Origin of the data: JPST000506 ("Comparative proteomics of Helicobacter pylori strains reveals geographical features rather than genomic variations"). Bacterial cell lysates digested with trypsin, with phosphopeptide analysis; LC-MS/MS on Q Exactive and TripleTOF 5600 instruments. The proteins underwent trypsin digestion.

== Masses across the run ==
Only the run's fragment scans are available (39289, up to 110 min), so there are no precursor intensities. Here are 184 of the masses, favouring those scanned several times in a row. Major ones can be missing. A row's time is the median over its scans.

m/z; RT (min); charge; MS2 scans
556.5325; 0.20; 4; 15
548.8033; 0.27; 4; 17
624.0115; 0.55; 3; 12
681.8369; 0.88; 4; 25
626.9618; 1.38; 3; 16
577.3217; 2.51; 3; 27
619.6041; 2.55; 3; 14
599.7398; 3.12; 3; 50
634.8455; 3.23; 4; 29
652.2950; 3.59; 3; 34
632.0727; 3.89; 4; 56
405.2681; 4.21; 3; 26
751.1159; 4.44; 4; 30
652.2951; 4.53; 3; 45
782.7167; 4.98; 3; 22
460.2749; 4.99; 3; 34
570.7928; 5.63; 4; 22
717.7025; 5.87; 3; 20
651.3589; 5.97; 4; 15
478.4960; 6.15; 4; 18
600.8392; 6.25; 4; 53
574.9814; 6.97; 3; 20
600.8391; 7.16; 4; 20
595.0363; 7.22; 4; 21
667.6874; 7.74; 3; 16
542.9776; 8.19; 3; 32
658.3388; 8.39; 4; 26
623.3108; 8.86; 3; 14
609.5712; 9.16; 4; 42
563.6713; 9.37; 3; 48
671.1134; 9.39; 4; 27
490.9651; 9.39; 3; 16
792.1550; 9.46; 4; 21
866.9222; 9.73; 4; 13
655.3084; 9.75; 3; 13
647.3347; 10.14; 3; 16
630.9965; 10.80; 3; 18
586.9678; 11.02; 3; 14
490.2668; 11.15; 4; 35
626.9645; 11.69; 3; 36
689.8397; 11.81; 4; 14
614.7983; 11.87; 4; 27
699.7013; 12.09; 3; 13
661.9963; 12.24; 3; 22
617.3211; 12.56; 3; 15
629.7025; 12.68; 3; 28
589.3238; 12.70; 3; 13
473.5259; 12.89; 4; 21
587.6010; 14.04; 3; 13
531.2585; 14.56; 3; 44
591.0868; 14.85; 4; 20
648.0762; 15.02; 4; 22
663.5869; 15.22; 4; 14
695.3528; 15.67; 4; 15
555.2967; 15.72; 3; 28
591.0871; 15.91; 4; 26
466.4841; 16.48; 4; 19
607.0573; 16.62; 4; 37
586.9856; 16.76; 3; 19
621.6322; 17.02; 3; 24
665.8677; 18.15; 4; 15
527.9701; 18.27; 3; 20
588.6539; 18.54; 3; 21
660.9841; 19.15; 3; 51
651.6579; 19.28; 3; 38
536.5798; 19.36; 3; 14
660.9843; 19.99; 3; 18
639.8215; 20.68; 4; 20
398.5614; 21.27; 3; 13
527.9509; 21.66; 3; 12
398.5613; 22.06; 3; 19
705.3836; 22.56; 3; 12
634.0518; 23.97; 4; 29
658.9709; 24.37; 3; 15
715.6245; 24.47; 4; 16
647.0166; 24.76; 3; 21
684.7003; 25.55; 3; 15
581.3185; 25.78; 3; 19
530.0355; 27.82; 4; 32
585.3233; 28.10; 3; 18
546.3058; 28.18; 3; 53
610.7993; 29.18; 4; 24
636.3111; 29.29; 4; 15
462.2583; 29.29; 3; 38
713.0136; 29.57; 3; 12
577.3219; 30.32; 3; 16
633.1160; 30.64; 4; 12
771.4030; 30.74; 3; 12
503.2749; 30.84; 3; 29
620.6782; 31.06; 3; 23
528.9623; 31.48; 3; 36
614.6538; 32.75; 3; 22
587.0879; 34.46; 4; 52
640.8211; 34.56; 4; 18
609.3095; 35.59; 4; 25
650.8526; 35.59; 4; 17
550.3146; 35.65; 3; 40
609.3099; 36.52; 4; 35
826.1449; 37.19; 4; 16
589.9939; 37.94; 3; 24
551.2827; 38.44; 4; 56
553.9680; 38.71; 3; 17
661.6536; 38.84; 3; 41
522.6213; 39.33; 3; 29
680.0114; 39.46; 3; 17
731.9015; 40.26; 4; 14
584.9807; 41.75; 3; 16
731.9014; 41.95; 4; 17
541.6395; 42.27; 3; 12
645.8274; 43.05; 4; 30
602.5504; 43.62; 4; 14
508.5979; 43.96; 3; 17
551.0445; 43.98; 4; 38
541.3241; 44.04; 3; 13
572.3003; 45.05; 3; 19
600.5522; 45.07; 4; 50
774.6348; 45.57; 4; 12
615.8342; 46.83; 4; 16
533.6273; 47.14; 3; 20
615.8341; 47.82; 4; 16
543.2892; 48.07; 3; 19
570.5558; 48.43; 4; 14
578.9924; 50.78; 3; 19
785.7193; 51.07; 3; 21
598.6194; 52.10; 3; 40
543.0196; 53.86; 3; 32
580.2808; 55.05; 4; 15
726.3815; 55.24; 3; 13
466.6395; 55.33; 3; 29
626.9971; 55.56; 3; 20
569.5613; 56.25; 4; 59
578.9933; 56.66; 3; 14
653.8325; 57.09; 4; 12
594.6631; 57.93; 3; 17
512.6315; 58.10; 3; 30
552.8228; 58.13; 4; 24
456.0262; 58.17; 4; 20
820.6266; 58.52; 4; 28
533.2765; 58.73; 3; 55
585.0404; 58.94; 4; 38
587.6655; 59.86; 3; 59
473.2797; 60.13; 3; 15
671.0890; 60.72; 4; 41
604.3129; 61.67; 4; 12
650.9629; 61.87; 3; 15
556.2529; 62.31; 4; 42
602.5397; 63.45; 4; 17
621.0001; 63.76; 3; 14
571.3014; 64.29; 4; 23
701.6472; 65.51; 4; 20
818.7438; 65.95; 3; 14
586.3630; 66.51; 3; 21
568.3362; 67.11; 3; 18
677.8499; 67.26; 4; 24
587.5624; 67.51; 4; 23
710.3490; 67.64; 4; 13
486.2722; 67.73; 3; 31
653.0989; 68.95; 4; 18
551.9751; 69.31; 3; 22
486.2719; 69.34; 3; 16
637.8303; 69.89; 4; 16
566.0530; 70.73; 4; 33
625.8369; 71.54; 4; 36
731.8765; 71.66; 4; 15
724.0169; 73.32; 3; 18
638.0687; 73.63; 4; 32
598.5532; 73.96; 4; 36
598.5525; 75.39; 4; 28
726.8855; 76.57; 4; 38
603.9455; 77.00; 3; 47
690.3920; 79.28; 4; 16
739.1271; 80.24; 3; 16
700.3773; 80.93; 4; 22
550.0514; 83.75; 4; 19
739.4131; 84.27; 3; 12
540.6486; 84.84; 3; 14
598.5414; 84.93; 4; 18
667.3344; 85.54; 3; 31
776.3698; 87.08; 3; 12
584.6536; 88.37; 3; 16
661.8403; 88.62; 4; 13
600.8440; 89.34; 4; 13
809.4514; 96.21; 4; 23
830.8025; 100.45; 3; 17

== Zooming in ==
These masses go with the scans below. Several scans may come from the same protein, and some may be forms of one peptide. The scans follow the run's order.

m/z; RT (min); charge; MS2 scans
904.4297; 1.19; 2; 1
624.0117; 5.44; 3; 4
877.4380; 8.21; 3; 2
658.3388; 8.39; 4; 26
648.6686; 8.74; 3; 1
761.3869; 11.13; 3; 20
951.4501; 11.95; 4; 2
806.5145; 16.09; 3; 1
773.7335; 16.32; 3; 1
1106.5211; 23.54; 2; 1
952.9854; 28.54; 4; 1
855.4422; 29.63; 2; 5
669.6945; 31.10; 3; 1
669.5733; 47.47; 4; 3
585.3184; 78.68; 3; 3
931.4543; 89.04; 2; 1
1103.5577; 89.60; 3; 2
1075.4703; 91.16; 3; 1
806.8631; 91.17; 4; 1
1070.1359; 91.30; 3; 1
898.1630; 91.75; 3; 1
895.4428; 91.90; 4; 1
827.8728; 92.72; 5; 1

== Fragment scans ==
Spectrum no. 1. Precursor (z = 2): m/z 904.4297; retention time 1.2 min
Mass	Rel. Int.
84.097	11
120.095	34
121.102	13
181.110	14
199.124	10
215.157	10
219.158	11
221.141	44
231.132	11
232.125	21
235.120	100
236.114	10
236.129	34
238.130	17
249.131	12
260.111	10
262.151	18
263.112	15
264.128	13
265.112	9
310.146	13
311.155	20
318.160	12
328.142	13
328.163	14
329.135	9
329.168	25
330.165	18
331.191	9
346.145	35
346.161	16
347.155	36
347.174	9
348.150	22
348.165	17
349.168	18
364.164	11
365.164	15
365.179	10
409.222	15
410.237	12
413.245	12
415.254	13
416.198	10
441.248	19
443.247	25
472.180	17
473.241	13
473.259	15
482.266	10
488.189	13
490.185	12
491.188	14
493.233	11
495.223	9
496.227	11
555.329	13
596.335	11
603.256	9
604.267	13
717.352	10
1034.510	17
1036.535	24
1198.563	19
Fragment matches: nothing assigned
Peptide candidates: no reliable match

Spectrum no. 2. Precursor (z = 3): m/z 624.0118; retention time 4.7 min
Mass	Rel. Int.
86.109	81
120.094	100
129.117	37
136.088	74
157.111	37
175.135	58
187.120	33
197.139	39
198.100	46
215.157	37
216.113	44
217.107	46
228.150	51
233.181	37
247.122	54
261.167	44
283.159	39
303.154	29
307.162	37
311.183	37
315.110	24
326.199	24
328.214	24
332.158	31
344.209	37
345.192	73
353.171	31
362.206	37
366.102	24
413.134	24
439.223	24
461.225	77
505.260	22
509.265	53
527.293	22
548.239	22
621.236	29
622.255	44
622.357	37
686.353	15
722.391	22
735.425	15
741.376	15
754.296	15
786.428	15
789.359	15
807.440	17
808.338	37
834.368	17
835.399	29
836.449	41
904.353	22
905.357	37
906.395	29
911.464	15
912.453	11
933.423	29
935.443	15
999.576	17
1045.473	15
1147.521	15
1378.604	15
Fragment matches: nothing assigned
Peptide candidates: not identified

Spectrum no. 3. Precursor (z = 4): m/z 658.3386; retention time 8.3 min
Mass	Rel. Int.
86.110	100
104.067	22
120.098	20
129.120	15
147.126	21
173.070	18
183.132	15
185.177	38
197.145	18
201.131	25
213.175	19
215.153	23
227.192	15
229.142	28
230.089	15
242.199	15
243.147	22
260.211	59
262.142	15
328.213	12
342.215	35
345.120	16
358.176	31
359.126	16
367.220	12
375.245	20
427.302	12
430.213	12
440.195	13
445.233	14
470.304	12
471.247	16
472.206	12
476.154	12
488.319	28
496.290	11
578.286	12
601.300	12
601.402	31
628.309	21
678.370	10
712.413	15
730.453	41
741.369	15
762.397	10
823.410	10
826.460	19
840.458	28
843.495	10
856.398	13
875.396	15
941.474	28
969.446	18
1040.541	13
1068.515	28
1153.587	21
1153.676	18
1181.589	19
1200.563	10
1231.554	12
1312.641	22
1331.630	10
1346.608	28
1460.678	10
Fragment matches: y4+ 488.319; y5+ +I 601.402; y6+ +E 730.453; y7+ +L 843.495; b7+ 840.458; b9+ +PM 1068.515; b10+ +L 1181.589; b11+ +M 1312.641; y4-H2O+ 470.304; y6-H2O+ 712.413; y7-NH3+ 826.460; y8-NH3+ 941.474; y8-NH3++ 471.247; y21-H2O++ 1200.563; b7-NH3+ 823.410; a9+ 1040.541
Peptide candidates:
1. VIDENIRPMLMMDGGDLEILDIK - 90%

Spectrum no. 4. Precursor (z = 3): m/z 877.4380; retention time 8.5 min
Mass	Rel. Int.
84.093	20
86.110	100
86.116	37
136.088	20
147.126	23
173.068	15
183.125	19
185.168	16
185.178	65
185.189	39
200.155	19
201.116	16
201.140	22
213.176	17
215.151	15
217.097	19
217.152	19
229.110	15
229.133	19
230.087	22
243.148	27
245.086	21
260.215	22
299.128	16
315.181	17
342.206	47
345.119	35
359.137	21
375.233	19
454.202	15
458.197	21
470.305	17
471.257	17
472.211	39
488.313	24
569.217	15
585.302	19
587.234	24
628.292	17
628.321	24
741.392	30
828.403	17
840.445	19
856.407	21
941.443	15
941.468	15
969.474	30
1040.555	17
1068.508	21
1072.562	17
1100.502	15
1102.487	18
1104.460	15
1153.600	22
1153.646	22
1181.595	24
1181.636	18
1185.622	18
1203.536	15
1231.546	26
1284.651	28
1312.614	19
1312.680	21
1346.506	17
Same neutral mass as scan 3, in a different charge state and at about the same time. Shared peaks include that scan's b7+, b9+ and y4+.
Fragment matches: y3+ +DIK 375.233; y4+ +L 488.313; y10+ 1072.562; b7+ 840.445; b9+ +PM 1068.508; b10+ +L 1181.636; b11+ +M 1312.680; y4-H2O+ 470.305; y8-NH3++ 471.257; y11-H2O++ 585.302; b15-NH3++ 828.403; a2+ 185.168; a9+ 1040.555; a10+ 1153.646
Peptide candidates:
1. VIDENIRPMLMMDGGDLEILDIK - 90%

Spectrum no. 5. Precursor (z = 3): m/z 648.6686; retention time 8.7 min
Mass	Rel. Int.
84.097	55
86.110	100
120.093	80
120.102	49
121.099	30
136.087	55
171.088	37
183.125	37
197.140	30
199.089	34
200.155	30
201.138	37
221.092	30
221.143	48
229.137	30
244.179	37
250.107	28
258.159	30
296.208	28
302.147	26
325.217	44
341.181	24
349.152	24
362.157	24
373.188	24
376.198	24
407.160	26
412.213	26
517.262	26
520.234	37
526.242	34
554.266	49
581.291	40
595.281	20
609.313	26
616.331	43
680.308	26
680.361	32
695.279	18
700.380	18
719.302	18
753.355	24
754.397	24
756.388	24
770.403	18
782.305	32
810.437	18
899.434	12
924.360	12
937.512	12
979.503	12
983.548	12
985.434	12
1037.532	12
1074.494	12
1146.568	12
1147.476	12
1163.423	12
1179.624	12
Fragment matches: nothing assigned
Peptide candidates: unknown

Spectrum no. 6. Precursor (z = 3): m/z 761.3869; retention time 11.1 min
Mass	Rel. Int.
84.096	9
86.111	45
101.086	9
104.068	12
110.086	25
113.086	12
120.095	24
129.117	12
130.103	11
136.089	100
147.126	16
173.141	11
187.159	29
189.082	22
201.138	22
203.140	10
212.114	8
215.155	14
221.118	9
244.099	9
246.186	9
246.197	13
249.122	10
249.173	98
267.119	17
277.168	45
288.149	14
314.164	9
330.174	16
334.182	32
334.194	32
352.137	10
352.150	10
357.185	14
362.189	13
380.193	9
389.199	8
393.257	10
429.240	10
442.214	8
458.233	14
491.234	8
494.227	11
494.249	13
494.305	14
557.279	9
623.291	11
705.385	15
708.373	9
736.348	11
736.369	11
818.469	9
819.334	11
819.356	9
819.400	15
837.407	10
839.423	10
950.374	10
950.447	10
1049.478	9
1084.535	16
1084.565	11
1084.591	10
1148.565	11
Fragment matches: nothing assigned
Peptide candidates: unknown

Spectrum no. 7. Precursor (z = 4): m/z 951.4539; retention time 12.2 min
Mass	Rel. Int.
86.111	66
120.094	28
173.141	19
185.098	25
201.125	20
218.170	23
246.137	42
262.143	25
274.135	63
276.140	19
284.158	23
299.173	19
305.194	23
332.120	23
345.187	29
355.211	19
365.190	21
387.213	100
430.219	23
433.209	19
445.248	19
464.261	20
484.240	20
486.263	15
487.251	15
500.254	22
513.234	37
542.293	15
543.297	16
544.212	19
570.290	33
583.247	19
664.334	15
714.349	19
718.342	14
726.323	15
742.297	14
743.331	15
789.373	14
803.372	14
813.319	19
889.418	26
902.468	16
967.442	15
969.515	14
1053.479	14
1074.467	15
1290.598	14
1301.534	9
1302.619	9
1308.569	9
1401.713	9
Fragment matches: nothing assigned
Peptide candidates: unassigned

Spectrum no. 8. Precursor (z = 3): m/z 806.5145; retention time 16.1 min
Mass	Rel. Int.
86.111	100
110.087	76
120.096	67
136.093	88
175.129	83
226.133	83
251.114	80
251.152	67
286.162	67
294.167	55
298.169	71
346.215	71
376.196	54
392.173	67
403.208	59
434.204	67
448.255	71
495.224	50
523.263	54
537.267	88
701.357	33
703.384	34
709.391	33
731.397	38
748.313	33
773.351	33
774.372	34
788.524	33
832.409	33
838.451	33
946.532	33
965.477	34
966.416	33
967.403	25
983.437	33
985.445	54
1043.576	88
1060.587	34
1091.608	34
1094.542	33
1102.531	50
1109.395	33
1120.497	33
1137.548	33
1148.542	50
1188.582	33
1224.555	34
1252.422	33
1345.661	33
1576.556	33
Fragment matches: y5++ 298.169; y9-NH3+ 946.532
Peptide candidates:
1. LKTIAYLGVIAVVIALLAITSFK - 60%
2. PIEKPKPKPKPKPKPKPEPKK at M+1 - 5%
Different peptides fit this precursor.

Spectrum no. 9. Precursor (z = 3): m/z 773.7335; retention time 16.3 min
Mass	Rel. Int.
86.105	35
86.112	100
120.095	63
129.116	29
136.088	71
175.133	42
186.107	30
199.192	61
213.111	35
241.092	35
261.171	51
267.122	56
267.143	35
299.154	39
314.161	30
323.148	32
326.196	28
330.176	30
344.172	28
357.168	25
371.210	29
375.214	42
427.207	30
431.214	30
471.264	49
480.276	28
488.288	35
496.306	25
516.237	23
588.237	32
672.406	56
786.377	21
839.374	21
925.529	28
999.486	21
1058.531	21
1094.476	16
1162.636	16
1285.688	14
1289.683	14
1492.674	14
Fragment matches: nothing assigned
Peptide candidates: no reliable match

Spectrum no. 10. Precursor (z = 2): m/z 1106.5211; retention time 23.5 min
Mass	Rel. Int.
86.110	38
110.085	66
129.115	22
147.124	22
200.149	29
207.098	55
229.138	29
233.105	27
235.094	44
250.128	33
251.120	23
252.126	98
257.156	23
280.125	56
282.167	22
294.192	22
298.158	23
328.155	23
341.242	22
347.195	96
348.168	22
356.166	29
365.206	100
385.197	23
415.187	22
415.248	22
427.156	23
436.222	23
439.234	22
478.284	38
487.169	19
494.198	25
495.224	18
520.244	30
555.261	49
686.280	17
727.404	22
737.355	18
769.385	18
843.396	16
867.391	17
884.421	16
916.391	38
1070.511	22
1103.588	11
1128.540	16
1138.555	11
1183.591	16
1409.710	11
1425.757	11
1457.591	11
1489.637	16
Fragment matches: y2+ +FK 294.192; y4+ +TC[Carbamidomethyl] 555.261; y5+ +M 686.280; y7+ +ET 916.391; b3+ +HNL 365.206; b4+ +I 478.284; b7+ +NYE 884.421; b9+ +SV 1070.511; b10+ +L 1183.591; b12+ +LE 1425.757; b3-H2O+ 347.195; b3-NH3+ 348.168; b6-H2O+ 737.355; b7-NH3+ 867.391; int INYE 520.244
Peptide candidates:
1. HNLINYESVLLETMTC[Carbamidomethyl]FK - 99%

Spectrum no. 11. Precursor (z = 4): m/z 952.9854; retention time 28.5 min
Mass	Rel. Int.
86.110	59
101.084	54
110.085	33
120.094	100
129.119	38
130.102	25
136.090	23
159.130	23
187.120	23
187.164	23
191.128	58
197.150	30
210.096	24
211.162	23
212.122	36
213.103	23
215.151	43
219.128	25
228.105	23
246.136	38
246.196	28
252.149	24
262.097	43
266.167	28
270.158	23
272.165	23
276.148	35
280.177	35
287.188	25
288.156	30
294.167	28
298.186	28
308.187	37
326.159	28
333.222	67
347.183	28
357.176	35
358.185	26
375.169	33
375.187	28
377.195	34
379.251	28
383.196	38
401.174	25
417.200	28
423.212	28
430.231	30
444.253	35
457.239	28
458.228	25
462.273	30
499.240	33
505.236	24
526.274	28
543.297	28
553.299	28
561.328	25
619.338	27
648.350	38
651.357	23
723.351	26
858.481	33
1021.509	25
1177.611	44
Fragment matches: y3+ +SVK 333.222; y4+ +E 462.273; y5+ +V 561.328; y6+ +S 648.350; y8+ +PL 858.481; y11+ +GVY 1177.611; b3+ +AFQ 347.183; y4-H2O+ 444.253; y5-H2O++ 272.165; b5-H2O+ 543.297
Peptide candidates:
1. AFQTLGVFGTSVITC[Carbamidomethyl]ITAQNTQGVHGVYPLSVESVK - 60%

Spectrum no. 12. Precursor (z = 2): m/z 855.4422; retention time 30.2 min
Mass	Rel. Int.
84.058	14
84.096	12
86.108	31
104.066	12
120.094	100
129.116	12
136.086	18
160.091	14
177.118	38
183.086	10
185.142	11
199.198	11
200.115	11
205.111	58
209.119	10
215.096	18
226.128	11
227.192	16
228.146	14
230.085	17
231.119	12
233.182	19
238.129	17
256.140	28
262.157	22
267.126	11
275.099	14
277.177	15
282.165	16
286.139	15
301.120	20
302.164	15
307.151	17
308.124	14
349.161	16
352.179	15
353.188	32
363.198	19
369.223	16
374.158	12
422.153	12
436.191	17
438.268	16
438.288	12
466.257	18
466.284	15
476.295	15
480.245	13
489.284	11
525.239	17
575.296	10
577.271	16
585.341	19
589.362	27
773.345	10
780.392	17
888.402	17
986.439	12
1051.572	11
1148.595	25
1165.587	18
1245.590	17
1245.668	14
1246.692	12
Fragment matches: nothing assigned
Peptide candidates: no reliable match

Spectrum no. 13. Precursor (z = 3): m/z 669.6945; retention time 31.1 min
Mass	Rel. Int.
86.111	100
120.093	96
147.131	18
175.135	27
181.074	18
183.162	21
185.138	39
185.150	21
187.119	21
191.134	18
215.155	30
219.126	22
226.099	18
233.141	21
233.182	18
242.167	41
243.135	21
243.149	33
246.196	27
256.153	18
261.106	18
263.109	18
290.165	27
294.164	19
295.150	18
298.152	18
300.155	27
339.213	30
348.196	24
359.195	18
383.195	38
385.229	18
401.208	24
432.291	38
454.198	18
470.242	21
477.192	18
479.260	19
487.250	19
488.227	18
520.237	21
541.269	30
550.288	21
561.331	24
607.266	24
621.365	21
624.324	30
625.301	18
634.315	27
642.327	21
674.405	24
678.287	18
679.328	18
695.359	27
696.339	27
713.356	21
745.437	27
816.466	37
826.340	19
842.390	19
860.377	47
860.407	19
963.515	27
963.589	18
Fragment matches: y4+ 432.291; y5+ +E 561.331; y6+ +L 674.405; y7+ +A 745.437; y8+ +A 816.466; y9+ +F 963.515; b4+ 470.242; b5+ +A 541.269; b6+ +T 642.327; b7+ +A 713.356; b8+ +M[Oxidation] 860.407; b6-H2O+ 624.324; b6-NH3+ 625.301; b7-H2O+ 695.359; b7-NH3+ 696.339; b8-H2O+ 842.390; int ALES 401.208
Peptide candidates:
1. LQNNATAM[Oxidation]LAFAALESVVK - 99%

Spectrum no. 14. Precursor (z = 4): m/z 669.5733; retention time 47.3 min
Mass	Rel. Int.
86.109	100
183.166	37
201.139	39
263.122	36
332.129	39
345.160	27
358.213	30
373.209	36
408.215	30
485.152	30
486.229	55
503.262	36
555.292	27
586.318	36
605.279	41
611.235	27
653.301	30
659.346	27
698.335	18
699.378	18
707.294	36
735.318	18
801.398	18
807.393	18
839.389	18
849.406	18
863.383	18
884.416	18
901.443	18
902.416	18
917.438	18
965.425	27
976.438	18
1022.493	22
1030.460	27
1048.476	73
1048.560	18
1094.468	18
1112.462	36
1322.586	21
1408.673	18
Fragment matches: nothing assigned
Peptide candidates: no peptide assigned

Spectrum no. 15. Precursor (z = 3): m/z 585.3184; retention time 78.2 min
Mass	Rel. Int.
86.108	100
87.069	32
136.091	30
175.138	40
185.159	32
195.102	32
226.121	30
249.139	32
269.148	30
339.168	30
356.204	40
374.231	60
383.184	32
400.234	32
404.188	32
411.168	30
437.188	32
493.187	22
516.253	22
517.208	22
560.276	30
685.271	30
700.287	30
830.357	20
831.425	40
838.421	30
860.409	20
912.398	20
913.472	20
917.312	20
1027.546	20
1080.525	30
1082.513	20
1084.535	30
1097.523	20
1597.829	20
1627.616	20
Fragment matches: nothing assigned
Peptide candidates: none found

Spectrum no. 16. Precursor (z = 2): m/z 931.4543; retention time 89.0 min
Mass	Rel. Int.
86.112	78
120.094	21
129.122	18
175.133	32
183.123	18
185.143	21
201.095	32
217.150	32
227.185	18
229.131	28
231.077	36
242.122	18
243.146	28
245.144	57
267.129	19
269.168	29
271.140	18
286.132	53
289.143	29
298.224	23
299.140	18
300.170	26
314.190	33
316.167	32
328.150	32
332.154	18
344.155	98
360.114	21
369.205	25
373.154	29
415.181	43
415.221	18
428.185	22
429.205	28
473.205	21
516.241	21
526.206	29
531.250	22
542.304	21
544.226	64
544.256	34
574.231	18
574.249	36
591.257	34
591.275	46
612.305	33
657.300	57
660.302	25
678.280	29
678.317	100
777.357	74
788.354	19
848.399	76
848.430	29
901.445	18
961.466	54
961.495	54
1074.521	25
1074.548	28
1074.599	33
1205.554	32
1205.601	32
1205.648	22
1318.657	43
Fragment matches: y5+ 591.275; y6+ +S 678.317; y7+ +V 777.357; y8+ +A 848.399; y9+ +L 961.495; y10+ +L 1074.599; y11+ +M 1205.601; y12+ +I 1318.657; b3+ +DDL 344.155; b4+ +A 415.181; b5+ +E 544.226; b6+ +I 657.300; b7+ +M 788.354; b8+ +L 901.445; y2-NH3+ 289.143; y5-NH3+ 574.249; y6-H2O+ 660.302; b5-H2O+ 526.206; int SPGM 373.154; int DLAE 429.205
Peptide candidates:
1. DDLAEIMLLAVSPGMMR - 99%

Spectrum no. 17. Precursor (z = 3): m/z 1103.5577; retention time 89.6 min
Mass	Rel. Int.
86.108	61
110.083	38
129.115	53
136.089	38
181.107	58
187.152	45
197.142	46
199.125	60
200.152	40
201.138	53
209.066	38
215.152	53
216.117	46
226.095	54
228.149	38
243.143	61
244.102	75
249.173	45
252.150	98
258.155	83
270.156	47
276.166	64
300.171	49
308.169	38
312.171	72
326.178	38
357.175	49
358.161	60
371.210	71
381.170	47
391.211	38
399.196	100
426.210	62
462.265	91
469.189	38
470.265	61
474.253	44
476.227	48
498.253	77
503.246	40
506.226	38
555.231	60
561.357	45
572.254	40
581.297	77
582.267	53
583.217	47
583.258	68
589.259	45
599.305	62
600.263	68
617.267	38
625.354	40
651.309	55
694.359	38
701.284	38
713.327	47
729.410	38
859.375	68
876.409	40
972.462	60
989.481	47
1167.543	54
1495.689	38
Fragment matches: y2+ +EK 276.166; y4+ +SV 462.265; y10+ 1167.543; b2+ +IE 243.143; b3+ +N 357.175; b5+ +EN 600.263; b6+ +L 713.327; b7+ +Y 876.409; b8+ +L 989.481; b4-NH3+ 469.189; b5-H2O+ 582.267; b5-NH3+ 583.217; b7-NH3+ 859.375; b8-NH3+ 972.462; int PTAEV 498.253; int LYND 506.226; int PTAEVT 599.305
Peptide candidates:
1. IENENLYLIPTAEVTLTNLYNDTIVSVEK - 90%

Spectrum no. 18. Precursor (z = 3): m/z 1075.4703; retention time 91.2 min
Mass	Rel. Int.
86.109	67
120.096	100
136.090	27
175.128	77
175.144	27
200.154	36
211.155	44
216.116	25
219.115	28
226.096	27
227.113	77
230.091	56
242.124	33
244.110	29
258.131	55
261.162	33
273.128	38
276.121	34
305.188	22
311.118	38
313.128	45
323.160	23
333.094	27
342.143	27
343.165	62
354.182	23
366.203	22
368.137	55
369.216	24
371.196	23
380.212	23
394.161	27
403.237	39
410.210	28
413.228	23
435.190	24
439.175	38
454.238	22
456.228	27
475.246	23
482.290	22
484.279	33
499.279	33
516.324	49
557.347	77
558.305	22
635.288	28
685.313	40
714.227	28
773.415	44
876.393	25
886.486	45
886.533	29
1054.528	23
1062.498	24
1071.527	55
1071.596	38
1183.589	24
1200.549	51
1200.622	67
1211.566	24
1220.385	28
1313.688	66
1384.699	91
Fragment matches: y3+ +LDR 403.237; y4+ +L 516.324; y6+ +QE 773.415; y7+ +L 886.486; y9+ +NA 1071.596; y10+ +E 1200.622; y11+ +I 1313.688; y12+ +A 1384.699; b2+ +YM[Oxidation] 311.118; b3+ +G 368.137; b4+ +A 439.175; b6+ +C[Carbamidomethyl]D 714.227; b11+ 1220.385; y2-NH3+ 273.128; y4-NH3+ 499.279; y9-NH3+ 1054.528; y10-NH3+ 1183.589; int C[Carbamidomethyl]DG 333.094; int LQE 371.196; int LQEL 484.279
Peptide candidates:
1. YM[Oxidation]GAC[Carbamidomethyl]DGC[Carbamidomethyl]MSATTGTLFAIENALQELLDR - 85%
2. YMGAC[Carbamidomethyl]DGC[Carbamidomethyl]M[Oxidation]SATTGTLFAIENALQELLDR - 5%
Localization is not certain.

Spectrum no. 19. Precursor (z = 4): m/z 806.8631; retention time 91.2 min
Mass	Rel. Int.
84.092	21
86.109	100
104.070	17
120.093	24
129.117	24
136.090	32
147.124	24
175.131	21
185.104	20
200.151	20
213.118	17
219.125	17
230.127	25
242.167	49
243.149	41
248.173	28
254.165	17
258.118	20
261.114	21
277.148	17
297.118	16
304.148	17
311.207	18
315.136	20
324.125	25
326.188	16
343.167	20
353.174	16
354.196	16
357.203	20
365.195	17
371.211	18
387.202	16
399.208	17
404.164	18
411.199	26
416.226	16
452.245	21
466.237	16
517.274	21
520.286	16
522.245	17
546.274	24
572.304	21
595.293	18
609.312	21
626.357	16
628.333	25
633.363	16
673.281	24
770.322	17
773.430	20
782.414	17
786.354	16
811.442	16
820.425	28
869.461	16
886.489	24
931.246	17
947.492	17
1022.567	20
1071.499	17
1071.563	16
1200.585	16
Fragment matches: y6+ 773.430; y6++ 387.202; y7+ +L 886.489; y9+ +NA 1071.563; y10+ +E 1200.585; b8+ 931.246; y5-NH3+ 628.333; y7-NH3+ 869.461
Peptide candidates:
1. YM[Oxidation]GAC[Carbamidomethyl]DGC[Carbamidomethyl]MSATTGTLFAIENALQELLDR - 40%
2. YMGAC[Carbamidomethyl]DGC[Carbamidomethyl]M[Oxidation]SATTGTLFAIENALQELLDR - 15%
Localization is not certain.

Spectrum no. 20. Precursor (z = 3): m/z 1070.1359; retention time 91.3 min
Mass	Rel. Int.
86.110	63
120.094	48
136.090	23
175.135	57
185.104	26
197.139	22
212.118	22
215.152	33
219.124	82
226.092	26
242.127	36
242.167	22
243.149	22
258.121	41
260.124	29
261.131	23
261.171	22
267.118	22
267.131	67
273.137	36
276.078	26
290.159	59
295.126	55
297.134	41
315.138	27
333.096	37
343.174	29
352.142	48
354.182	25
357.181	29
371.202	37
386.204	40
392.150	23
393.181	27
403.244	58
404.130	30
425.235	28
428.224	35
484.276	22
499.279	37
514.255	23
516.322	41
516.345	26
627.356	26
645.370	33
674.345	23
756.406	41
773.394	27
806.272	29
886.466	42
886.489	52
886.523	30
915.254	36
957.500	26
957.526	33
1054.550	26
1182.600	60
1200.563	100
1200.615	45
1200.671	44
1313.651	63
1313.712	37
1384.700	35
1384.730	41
Relative to scan 18, the neutral mass is about 16.00 Da lighter. The peaks in common include that scan's y3+, y4+, y7+, y10+ and y11+. Shifted by that mass: scan 18's b3+ to 352.142.
Fragment matches: y3+ +LDR 403.244; y4+ +L 516.322; y5+ +E 645.370; y6+ +Q 773.394; y7+ +L 886.489; y8+ +A 957.526; y10+ +EN 1200.615; y11+ +I 1313.712; y12+ +A 1384.730; y24++ 1313.651; b3+ +YMG 352.142; b8+ 915.254; y3-NH3+ 386.204; y4-NH3+ 499.279; y5-H2O+ 627.356; y6-NH3+ 756.406; y9-NH3+ 1054.550; y10-H2O+ 1182.600; a2+ 267.118; int SAT 260.124; int IEN 357.181; int LQEL 484.276
Peptide candidates:
1. YMGAC[Carbamidomethyl]DGC[Carbamidomethyl]MSATTGTLFAIENALQELLDR - 90%

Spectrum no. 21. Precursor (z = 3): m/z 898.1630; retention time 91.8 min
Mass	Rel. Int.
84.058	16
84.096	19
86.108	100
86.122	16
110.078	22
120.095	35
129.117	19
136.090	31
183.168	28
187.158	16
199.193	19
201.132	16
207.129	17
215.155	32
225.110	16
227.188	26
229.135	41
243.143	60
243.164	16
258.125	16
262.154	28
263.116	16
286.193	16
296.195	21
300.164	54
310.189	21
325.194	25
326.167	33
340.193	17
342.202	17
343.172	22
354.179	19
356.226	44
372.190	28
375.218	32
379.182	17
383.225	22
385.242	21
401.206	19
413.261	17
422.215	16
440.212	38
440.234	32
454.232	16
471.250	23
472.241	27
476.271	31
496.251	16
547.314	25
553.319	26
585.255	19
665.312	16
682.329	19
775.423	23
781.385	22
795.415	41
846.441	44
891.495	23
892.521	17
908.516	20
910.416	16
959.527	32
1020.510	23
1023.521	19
Fragment matches: y3+ +LDK 375.218; y4+ +T 476.271; y5+ +A 547.314; y7+ +DI 775.423; y8+ +A 846.441; y9+ +L 959.527; b3+ +IDP 326.167; b5+ +LN 553.319; b7+ +DI 781.385; b8+ +E 910.416; b9+ +I 1023.521; y9-H2O++ 471.250; parent-NH3+++ 892.521
Peptide candidates:
1. IDPLNDIEIIELELILADIATLDK - 90%

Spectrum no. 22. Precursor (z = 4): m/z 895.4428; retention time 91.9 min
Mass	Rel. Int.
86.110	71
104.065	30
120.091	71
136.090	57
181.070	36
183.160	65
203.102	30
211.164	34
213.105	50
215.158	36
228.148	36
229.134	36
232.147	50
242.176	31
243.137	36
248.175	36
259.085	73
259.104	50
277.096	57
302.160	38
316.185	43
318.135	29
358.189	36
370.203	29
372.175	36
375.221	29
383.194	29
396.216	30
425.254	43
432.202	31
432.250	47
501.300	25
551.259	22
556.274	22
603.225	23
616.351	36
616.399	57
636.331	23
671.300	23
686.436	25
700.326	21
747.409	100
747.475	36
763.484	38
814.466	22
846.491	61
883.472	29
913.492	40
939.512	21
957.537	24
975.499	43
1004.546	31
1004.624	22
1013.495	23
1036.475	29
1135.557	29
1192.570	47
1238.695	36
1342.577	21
Fragment matches: y2+ +GR 232.147; y4+ +VT 432.250; y6+ +AI 616.399; y7+ +M 747.409; y8+ +V 846.491; y9+ +E 975.499; y10+ +C[Carbamidomethyl] 1135.557; y11+ +G 1192.570; b14++ 814.466; y9-H2O+ 957.537; b2-H2O+ 259.085
Peptide candidates:
1. EM[Oxidation]LPIVDKPLIQYAVEEAMEAGC[Carbamidomethyl]EVMAIVTGR - 85%

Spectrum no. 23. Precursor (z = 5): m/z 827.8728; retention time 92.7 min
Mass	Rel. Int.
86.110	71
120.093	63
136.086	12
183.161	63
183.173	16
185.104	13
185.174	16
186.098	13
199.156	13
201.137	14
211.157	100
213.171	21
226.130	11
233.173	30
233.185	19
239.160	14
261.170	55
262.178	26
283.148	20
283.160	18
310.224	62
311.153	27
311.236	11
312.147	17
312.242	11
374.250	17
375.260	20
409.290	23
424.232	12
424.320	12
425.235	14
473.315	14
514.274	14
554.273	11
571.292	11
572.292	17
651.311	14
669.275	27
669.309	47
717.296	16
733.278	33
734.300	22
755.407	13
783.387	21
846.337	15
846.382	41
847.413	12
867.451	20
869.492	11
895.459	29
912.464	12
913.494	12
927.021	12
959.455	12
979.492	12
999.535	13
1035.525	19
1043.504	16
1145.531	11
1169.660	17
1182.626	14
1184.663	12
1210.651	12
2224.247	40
Fragment matches: nothing assigned
Peptide candidates: no peptide assigned

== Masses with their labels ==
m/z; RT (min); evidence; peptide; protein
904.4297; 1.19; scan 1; unknown; -
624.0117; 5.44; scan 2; unknown; -
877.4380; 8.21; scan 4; VIDENIRPMLMMDGGDLEILDIK; Nitrogen fixation protein NifU (A0A1A9H9P8)
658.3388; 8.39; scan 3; VIDENIRPMLMMDGGDLEILDIK; Nitrogen fixation protein NifU (A0A1A9H9P8)
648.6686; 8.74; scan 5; unknown; -
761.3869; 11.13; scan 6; unknown; -
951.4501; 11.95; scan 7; unknown; -
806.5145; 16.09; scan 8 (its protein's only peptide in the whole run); LKTIAYLGVIAVVIALLAITSFK (uncertain); a variant or close relative of Ferredoxin domain-containing integral membrane protein (A0A6F8EHZ4), if the peptide is right (rests on one peptide)
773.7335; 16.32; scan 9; unknown; -
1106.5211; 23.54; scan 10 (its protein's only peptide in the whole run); HNLINYESVLLETMTC[Carbamidomethyl]FK; hemB (rests on one peptide)
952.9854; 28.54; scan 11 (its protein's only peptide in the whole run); AFQTLGVFGTSVITC[Carbamidomethyl]ITAQNTQGVHGVYPLSVESVK (uncertain); hydroxymethylpyrimidine kinase (A0A238GVG5), if the peptide is right (rests on one peptide)
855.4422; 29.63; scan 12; unknown; -
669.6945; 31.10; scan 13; LQNNATAM[Oxidation]LAFAALESVVK; cagW
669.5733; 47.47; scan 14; unknown; -
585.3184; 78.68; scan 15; unknown; -
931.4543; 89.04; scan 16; DDLAEIMLLAVSPGMMR; ureH
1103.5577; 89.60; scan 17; IENENLYLIPTAEVTLTNLYNDTIVSVEK; serS
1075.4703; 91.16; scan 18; YM[Oxidation]GAC[Carbamidomethyl]DGC[Carbamidomethyl]MSATTGTLFAIENALQELLDR (site uncertain); Nitrogen fixation protein NifU (A0A1A9H9P8)
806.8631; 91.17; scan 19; YM[Oxidation]GAC[Carbamidomethyl]DGC[Carbamidomethyl]MSATTGTLFAIENALQELLDR (only a guess); Nitrogen fixation protein NifU (A0A1A9H9P8), if the peptide is right
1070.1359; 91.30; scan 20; YMGAC[Carbamidomethyl]DGC[Carbamidomethyl]MSATTGTLFAIENALQELLDR; Nitrogen fixation protein NifU (A0A1A9H9P8)
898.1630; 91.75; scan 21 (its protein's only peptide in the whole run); IDPLNDIEIIELELILADIATLDK; ychF (rests on one peptide)
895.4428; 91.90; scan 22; EM[Oxidation]LPIVDKPLIQYAVEEAMEAGC[Carbamidomethyl]EVMAIVTGR; galU
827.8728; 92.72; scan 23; unknown; -

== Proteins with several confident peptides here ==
- Scans 3, 4, 18 and 20: 2 peptides of Nitrogen fixation protein NifU (AA973_01090, A0A1A9H9P8). These scans cover residues 257-279 and 291-319 of its 326 residues. Scan 19 may belong here too.